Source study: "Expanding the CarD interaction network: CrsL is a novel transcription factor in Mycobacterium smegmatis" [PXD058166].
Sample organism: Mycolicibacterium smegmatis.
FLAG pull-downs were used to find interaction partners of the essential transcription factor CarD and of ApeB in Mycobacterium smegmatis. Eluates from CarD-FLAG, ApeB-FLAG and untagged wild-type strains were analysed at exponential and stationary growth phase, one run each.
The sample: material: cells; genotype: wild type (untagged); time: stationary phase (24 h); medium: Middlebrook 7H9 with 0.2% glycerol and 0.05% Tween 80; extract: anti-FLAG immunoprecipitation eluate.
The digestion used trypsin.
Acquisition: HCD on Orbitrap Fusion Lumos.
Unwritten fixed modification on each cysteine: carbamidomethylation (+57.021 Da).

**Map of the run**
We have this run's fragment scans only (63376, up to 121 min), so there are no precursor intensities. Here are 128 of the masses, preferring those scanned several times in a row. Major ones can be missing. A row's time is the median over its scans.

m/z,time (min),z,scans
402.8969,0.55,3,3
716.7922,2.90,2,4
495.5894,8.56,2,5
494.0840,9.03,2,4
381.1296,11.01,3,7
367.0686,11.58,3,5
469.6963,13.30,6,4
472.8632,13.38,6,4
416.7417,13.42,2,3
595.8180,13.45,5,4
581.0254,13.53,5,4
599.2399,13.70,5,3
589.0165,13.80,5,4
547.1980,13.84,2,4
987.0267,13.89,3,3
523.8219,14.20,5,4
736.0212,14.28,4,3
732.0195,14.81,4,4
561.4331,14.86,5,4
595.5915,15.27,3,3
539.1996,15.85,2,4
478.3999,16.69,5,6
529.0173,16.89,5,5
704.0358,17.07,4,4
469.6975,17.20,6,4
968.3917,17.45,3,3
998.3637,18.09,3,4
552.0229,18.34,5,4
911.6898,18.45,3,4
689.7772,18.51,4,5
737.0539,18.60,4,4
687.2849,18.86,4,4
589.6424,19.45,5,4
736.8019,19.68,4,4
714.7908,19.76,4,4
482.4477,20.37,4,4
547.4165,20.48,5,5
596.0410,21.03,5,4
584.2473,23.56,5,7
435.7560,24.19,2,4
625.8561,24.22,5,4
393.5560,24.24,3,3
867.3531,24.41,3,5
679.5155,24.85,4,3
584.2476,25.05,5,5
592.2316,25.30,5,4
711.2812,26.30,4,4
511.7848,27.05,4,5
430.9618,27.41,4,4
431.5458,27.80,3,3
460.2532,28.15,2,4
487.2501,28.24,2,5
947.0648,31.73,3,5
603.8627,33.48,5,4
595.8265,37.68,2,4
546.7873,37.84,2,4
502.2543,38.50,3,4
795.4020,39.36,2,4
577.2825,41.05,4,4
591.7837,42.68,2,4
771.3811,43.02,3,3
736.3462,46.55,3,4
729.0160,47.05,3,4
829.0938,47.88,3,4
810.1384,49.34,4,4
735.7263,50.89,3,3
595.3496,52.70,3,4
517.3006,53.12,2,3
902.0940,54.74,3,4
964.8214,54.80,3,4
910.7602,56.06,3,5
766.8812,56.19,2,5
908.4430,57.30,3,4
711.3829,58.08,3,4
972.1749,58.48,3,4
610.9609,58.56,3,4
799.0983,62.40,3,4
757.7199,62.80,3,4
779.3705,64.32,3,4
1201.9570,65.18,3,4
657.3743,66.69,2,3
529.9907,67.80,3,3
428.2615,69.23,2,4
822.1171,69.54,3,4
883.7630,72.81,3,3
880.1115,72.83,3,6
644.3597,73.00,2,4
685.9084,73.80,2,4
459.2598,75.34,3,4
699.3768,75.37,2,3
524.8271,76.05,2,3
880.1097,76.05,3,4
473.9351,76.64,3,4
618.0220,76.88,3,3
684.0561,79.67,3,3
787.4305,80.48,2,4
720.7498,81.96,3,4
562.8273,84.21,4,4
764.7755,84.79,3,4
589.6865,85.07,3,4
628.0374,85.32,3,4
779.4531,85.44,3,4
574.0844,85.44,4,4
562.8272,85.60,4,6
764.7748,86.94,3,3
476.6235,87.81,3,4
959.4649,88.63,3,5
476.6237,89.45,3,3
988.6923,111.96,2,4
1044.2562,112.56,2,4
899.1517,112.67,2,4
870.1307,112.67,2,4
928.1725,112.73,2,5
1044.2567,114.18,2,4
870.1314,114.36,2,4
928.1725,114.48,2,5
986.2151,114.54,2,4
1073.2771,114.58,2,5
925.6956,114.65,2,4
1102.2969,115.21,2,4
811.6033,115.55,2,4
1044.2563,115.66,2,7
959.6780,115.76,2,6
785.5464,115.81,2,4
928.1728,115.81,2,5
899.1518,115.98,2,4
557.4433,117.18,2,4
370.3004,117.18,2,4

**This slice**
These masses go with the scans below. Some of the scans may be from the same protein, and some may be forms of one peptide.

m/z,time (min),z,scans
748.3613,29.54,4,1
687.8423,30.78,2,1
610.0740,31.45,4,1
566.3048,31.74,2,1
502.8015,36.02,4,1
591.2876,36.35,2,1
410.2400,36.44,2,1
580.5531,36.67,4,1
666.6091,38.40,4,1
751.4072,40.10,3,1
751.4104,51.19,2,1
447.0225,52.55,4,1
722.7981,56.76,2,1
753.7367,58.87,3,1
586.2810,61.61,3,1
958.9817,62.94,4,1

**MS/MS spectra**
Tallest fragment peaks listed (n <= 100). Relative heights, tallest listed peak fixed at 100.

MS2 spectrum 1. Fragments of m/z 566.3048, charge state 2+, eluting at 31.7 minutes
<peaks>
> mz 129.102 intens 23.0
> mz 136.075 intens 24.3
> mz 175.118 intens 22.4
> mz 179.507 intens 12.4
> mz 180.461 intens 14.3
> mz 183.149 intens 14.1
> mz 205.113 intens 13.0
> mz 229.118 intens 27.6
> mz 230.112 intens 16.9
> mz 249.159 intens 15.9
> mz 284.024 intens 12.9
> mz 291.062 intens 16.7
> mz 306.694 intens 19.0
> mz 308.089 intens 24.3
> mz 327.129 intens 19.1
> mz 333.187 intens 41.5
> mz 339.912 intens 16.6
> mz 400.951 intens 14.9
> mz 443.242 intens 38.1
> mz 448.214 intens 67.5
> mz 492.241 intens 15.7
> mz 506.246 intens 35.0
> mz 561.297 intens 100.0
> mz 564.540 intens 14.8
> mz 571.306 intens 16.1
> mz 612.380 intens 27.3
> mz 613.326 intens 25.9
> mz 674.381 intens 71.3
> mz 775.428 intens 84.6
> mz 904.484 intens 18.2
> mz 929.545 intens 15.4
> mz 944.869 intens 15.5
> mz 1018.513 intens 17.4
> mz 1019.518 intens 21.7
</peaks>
Ranking:
- IDQTLLDASR 0.99
Source protein: histidine kinase (phoR, I7G934)
Fragment annotation: 175.118 -> y1+, 333.187 -> y3+, 448.214 -> y4+, 561.297 -> y5+, 674.381 -> y6+, 775.428 -> y7+, 1018.513 -> y9+, 229.118 -> b2+, 571.306 -> b5+, 443.242 -> y8-H2O++, 230.112 -> QT internal, 1019.518 -> y9+ 13C

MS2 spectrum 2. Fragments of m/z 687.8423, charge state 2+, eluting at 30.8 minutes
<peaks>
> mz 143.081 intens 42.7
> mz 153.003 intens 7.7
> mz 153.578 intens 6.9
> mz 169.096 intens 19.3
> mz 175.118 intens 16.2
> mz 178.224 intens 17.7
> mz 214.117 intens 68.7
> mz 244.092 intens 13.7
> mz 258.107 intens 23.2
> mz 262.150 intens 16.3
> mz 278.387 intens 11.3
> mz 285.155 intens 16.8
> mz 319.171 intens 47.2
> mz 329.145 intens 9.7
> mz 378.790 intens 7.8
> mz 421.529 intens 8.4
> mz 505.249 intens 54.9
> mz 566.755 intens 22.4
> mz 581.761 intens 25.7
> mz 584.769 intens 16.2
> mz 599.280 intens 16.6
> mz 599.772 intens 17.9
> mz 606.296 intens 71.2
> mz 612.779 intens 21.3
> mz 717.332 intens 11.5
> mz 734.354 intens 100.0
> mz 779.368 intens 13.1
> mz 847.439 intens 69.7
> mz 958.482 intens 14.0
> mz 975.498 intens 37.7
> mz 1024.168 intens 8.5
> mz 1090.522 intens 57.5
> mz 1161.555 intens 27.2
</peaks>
Ranking:
- AAAADQLQTWGSR 0.99
Source protein: Signal recognition particle receptor FtsY (ftsY, I7G6I1)
Fragment annotation: 175.118 -> y1+, 262.150 -> y2+, 319.171 -> y3+, 505.249 -> y4+, 606.296 -> y5+, 734.354 -> y6+, 847.439 -> y7+, 975.498 -> y8+, 1090.522 -> y9+, 1161.555 -> y10+, 143.081 -> b2+, 214.117 -> b3+, 285.155 -> b4+, 717.332 -> y6-NH3+, 244.092 -> DQ internal, 258.107 -> AAD internal, 329.145 -> AAAD internal

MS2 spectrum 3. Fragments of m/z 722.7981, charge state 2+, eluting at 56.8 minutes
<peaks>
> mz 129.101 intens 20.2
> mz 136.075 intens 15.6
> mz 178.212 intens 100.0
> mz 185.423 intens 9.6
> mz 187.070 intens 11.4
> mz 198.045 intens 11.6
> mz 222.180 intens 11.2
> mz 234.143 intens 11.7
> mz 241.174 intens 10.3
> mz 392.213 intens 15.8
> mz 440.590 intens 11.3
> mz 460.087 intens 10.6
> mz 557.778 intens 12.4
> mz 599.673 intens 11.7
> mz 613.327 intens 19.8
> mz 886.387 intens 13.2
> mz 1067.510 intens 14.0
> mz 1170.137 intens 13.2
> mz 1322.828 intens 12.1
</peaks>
Ranking: no reliable match

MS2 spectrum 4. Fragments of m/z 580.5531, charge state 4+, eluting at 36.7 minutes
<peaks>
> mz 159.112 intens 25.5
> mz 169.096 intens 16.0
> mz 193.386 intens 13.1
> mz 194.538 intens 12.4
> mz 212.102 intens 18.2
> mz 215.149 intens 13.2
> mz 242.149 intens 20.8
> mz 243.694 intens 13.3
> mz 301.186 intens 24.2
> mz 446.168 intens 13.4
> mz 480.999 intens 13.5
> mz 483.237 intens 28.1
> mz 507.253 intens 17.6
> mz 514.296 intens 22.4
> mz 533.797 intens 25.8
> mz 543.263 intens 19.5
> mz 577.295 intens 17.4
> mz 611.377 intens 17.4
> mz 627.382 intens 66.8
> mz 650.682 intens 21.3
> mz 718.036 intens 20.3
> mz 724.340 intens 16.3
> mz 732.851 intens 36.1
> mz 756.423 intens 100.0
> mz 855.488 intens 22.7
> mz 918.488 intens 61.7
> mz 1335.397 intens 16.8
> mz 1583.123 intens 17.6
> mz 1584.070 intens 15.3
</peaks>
Ranking:
- APGWYHNLKADPNVEINVGPK 0.90
Source protein: Deazaflavin-dependent nitroreductase family protein (MSMEG_5030, A0R292)
Fragment annotation: 301.186 -> y3+, 514.296 -> y5+, 627.382 -> y6+, 756.423 -> y7+, 855.488 -> y8+, 533.797 -> y10++, 169.096 -> b2+, 732.851 -> b13++, 724.340 -> b13-NH3++, 212.102 -> PN internal

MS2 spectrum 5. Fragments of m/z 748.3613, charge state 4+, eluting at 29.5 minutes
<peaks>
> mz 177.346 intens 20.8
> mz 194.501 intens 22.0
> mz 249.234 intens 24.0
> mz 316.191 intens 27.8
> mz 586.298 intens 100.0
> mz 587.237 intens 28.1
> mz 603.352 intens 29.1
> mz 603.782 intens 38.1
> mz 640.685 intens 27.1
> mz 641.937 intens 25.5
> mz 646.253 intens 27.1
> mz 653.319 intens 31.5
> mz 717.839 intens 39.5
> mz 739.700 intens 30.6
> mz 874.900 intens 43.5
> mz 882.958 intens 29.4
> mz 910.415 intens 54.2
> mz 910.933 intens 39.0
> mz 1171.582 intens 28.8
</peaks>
Ranking:
- STRGPAPMHAEAVEQEGAPGADVLTGQADK 0.60
Source protein: Glutamate transporter permease protein GluD (MSMEG_2725, A0QVX1), if the peptide is right
Fragment annotation: 1171.582 -> y12+, 586.298 -> y12++, 603.782 -> b12++, 653.319 -> b13++, 717.839 -> b14++, 874.900 -> b17++, 910.415 -> b18++

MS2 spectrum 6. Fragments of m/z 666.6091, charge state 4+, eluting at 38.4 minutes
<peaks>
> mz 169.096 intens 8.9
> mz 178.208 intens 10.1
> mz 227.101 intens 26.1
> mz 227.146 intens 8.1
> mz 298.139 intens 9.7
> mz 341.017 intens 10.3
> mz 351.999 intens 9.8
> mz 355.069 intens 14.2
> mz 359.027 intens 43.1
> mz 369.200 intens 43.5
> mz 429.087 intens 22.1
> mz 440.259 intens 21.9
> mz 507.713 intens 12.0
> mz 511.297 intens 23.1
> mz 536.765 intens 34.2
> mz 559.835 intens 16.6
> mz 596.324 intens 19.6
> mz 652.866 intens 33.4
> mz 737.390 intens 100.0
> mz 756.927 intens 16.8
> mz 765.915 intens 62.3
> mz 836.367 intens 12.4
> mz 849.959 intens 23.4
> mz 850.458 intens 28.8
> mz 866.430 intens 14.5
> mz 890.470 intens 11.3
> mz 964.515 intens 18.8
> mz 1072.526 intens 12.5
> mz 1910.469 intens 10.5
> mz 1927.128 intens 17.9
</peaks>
Ranking:
- DAPKRPIADVQLPEPAVEPEAPPAR 0.90
Source protein: Signal recognition particle receptor FtsY (ftsY, I7G6I1)
Fragment annotation: 440.259 -> y4+, 511.297 -> y5+, 737.390 -> y7+, 369.200 -> y7++, 866.430 -> y8+, 850.458 -> y16++, 964.515 -> b9+, 596.324 -> b11++, 652.866 -> b12++, 765.915 -> b14++, 849.959 -> b16++, 169.096 -> AP internal, 227.101 -> PE internal, 298.139 -> EPA internal

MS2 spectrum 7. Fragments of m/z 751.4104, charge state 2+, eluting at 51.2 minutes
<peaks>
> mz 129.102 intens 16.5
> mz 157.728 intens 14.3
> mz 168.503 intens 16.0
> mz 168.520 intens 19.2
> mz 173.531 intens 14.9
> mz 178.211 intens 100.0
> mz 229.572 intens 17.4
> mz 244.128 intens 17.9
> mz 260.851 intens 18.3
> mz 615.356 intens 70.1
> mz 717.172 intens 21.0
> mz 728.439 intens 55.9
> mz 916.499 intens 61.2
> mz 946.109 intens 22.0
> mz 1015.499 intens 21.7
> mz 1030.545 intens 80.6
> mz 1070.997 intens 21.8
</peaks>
Ranking:
- LSSALNGMLAQIQR 0.90
Source protein: histidine kinase (phoR, I7G934)
Fragment annotation: 615.356 -> y5+, 728.439 -> y6+, 916.499 -> y8+, 1030.545 -> y9+

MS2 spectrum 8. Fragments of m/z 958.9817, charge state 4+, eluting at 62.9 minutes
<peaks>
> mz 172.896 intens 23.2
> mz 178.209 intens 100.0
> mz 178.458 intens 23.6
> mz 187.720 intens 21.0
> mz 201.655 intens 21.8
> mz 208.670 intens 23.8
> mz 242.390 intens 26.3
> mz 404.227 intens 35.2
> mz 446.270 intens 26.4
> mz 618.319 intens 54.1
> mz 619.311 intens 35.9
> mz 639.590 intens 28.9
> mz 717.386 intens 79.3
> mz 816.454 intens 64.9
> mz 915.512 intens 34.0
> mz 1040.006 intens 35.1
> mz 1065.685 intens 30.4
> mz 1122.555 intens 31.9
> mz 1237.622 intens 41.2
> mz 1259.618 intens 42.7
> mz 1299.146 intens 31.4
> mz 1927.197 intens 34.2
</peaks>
Ranking:
- VGAEVVRGPEGADPASVAFDAVDHGISAGADVVVVDTAGR 0.60
Source protein: Signal recognition particle receptor FtsY (ftsY, I7G6I1), if the peptide is right
Fragment annotation: 404.227 -> y4+, 618.319 -> y6+, 717.386 -> y7+, 816.454 -> y8+, 915.512 -> y9+, 1237.622 -> b13+, 619.311 -> b13++

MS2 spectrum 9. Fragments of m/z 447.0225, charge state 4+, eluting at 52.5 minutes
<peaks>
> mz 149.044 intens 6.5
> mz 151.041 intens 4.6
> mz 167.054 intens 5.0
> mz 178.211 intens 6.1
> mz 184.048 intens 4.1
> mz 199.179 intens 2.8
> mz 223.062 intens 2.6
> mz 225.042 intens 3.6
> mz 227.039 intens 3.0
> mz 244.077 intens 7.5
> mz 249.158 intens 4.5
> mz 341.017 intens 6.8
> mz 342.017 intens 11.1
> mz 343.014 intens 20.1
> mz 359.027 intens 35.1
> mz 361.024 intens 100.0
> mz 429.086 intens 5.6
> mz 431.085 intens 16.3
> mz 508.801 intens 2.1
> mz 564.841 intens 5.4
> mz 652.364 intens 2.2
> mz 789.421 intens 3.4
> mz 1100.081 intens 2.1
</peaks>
Ranking:
- YIGLPLLLLHDKVYK 0.60
Source protein: Deazaflavin-dependent nitroreductase family protein (MSMEG_5030, A0R292), if the peptide is right
Fragment annotation: 652.364 -> y5+, 789.421 -> y6+, 564.841 -> y9++, 249.158 -> a2+

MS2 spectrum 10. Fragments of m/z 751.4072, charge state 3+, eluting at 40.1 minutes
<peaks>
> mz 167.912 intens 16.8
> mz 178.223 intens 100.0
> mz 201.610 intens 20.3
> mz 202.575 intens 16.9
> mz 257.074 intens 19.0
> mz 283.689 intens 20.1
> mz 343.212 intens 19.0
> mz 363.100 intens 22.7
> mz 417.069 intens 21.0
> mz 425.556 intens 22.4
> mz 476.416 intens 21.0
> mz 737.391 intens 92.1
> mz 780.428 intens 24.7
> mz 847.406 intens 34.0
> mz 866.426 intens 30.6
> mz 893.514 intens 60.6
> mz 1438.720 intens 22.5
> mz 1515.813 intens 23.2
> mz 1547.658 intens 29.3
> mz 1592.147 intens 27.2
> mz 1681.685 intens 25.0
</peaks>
Ranking:
- RPIADVQLPEPAVEPEAPPAR 0.90
Source protein: Signal recognition particle receptor FtsY (ftsY, I7G6I1)
Fragment annotation: 343.212 -> y3+, 737.391 -> y7+, 866.426 -> y8+, 780.428 -> b7+, 893.514 -> b8+, 1515.813 -> b14+

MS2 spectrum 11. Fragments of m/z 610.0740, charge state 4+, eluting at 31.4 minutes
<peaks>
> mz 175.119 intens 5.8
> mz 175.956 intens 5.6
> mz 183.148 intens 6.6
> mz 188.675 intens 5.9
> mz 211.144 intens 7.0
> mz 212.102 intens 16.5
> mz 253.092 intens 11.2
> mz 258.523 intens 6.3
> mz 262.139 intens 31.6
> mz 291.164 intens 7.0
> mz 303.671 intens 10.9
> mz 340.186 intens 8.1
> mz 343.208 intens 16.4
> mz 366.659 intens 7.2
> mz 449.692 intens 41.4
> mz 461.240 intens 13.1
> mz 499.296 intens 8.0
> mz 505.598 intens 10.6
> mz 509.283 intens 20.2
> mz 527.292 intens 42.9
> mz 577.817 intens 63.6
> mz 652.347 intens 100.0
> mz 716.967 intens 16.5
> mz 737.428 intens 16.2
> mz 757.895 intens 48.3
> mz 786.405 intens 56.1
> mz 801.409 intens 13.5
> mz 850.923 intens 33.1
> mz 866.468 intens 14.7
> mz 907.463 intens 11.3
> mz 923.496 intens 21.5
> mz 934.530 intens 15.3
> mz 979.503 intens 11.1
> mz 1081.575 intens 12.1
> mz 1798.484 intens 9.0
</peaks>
Ranking:
- RAPTTPLEGPNPARPPSNFYVR 0.90
Source protein: histidine kinase (phoR, I7G934)
Fragment annotation: 175.119 -> y1+, 979.503 -> y8+, 652.347 -> y11++, 757.895 -> y13++, 505.598 -> y13+++, 786.405 -> y14++, 850.923 -> y15++, 907.463 -> y16++, 527.292 -> b5+, 737.428 -> b7+, 866.468 -> b8+, 923.496 -> b9+, 509.283 -> b5-H2O+, 303.671 -> b6-H2O++, 499.296 -> a5+, 183.148 -> PL-CO internal, 211.144 -> PL internal, 212.102 -> PN internal, 340.186 -> PLE internal

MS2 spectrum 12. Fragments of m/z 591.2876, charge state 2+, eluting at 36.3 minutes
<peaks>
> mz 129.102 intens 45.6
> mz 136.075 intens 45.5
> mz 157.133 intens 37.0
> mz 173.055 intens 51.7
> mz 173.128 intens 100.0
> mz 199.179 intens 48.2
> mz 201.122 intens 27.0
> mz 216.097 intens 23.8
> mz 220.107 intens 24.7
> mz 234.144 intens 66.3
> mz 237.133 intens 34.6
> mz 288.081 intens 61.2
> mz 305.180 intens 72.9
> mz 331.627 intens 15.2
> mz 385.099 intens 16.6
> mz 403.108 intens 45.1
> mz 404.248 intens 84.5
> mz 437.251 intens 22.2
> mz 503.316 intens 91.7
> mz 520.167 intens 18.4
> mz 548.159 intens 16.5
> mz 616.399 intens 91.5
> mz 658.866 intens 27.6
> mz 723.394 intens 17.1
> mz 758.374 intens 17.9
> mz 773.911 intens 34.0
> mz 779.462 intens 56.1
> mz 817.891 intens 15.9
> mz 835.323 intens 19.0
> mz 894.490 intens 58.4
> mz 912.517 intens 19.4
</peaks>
Ranking:
- DGDDYLVVASK 0.99
Source protein: Deazaflavin-dependent nitroreductase family protein (MSMEG_5030, A0R292)
Fragment annotation: 234.144 -> y2+, 305.180 -> y3+, 404.248 -> y4+, 503.316 -> y5+, 616.399 -> y6+, 779.462 -> y7+, 894.490 -> y8+, 173.055 -> b2+, 288.081 -> b3+, 403.108 -> b4+, 129.102 -> y1-H2O+, 385.099 -> b4-H2O+, 548.159 -> b5-H2O+, 136.075 -> Imm-Y

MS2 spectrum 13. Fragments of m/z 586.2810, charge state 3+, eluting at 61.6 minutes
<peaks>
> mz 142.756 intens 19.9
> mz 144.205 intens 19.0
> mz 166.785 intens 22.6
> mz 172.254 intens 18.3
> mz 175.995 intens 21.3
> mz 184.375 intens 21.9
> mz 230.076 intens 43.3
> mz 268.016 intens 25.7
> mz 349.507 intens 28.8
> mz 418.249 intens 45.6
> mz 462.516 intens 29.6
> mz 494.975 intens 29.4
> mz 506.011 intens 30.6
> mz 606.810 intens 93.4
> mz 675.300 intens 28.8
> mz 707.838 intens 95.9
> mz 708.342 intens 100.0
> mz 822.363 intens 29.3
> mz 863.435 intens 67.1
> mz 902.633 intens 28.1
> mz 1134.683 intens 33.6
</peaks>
Ranking:
- DNISDFDDFFRPIR 0.90
Source protein: MmpL4 protein (MSMEG_0225, A0QP02)
Fragment annotation: 418.249 -> y6++, 606.810 -> y9++, 707.838 -> y11++, 230.076 -> b2+, 708.342 -> y11++ 13C

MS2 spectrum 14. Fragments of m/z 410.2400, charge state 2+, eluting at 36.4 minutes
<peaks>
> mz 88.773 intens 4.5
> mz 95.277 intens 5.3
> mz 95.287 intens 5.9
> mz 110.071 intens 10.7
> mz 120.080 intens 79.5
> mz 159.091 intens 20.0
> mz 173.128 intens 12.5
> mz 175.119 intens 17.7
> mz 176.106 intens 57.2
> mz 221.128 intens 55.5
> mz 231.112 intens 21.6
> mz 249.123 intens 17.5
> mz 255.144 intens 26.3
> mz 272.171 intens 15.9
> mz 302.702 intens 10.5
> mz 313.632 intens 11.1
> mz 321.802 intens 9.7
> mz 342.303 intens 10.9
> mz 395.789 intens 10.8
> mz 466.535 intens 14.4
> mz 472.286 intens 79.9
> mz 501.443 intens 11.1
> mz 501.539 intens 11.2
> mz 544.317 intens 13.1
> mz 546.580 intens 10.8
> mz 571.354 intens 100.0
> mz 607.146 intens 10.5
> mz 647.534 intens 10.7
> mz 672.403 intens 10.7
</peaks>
Ranking:
- FTVSLPR 0.90
Source protein: histidine kinase (phoR, I7G934)
Fragment annotation: 175.119 -> y1+, 272.171 -> y2+, 472.286 -> y4+, 571.354 -> y5+, 672.403 -> y6+, 249.123 -> b2+, 255.144 -> y2-NH3+, 231.112 -> b2-H2O+, 221.128 -> a2+, 120.080 -> Imm-F

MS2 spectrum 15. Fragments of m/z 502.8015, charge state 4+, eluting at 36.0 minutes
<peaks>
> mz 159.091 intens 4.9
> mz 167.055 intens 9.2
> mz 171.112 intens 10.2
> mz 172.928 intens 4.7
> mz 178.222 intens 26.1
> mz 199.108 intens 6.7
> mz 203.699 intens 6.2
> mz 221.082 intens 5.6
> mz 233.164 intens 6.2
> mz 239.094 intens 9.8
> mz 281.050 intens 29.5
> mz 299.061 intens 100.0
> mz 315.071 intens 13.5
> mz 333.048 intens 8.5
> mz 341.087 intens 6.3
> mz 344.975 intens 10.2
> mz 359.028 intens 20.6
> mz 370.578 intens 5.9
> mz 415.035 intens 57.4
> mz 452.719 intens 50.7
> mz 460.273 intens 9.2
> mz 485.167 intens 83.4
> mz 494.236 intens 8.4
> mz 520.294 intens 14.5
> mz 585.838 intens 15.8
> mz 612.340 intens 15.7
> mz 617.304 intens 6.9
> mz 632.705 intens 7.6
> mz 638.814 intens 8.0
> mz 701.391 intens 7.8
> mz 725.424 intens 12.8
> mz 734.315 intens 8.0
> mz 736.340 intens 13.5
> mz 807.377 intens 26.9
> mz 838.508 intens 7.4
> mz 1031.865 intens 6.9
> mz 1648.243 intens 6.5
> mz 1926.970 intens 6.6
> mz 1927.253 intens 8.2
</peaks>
Ranking:
- IGHRIPGGPATLILHTVGAK 0.60
Source protein: Deazaflavin-dependent nitroreductase family protein (MSMEG_5030, A0R292), if the peptide is right
Fragment annotation: 612.340 -> y6+, 725.424 -> y7+, 838.508 -> y8+, 460.273 -> y18++++, 171.112 -> b2+, 585.838 -> b12++, 520.294 -> b11-H2O++

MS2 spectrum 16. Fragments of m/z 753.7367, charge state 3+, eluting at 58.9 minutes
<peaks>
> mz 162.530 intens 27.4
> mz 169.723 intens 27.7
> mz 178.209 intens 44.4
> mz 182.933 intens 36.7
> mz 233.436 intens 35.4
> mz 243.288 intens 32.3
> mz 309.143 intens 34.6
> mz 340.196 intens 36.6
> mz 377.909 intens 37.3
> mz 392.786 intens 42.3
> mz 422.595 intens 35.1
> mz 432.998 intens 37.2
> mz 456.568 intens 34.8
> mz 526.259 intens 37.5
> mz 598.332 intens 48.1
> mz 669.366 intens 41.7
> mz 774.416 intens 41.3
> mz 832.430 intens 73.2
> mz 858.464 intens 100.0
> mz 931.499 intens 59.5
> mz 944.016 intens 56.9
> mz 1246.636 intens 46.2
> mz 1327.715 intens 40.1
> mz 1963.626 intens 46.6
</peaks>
Ranking:
- ASGGTGLGLSIVDSLVYAHGGTVK 0.90
Source protein: histidine kinase (phoR, I7G934)
Fragment annotation: 598.332 -> y6+, 669.366 -> y7+, 832.430 -> y8+, 931.499 -> y9+, 1246.636 -> y12+, 858.464 -> y17++, 1327.715 -> y13-H2O+, 526.259 -> b7-H2O+

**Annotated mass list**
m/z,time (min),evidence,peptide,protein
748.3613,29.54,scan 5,STRGPAPMHAEAVEQEGAPGADVLTGQADK (uncertain),"Glutamate transporter permease protein GluD (A0QVX1), if the peptide is right"
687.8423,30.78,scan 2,AAAADQLQTWGSR,ftsY
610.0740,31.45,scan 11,RAPTTPLEGPNPARPPSNFYVR,phoR
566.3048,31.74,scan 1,IDQTLLDASR,phoR
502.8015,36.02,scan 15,IGHRIPGGPATLILHTVGAK (uncertain),"Deazaflavin-dependent nitroreductase family protein (A0R292), if the peptide is right"
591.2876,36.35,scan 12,DGDDYLVVASK,Deazaflavin-dependent nitroreductase family protein (A0R292)
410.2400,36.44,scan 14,FTVSLPR,phoR
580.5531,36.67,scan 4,APGWYHNLKADPNVEINVGPK,Deazaflavin-dependent nitroreductase family protein (A0R292)
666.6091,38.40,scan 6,DAPKRPIADVQLPEPAVEPEAPPAR,ftsY
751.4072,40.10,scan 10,RPIADVQLPEPAVEPEAPPAR,ftsY
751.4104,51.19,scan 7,LSSALNGMLAQIQR,phoR
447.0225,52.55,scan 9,YIGLPLLLLHDKVYK (uncertain),"Deazaflavin-dependent nitroreductase family protein (A0R292), if the peptide is right"
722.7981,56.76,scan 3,unlabelled,-
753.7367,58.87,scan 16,ASGGTGLGLSIVDSLVYAHGGTVK,phoR
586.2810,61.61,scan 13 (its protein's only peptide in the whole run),DNISDFDDFFRPIR,MmpL4 protein (A0QP02) (rests on one peptide)
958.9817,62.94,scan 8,VGAEVVRGPEGADPASVAFDAVDHGISAGADVVVVDTAGR (uncertain),"ftsY, if the peptide is right"

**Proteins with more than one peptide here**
- Scans 1, 7, 11, 14 and 16: 5 peptides of histidine kinase (phoR, I7G934). These scans cover residues 49-58, 66-87, 221-234, 431-454 and 465-471 of its 479 residues.
- Scans 2, 6 and 10: 3 peptides of Signal recognition particle receptor FtsY (ftsY, I7G6I1). These scans cover residues 90-114 and 338-350 of its 496 residues. Scan 8 may belong here too.
- Scans 4 and 12: 2 peptides of Deazaflavin-dependent nitroreductase family protein (MSMEG_5030, A0R292). These scans cover residues 60-70 and 76-96 of its 149 residues. Scans 9 and 15 may belong here too.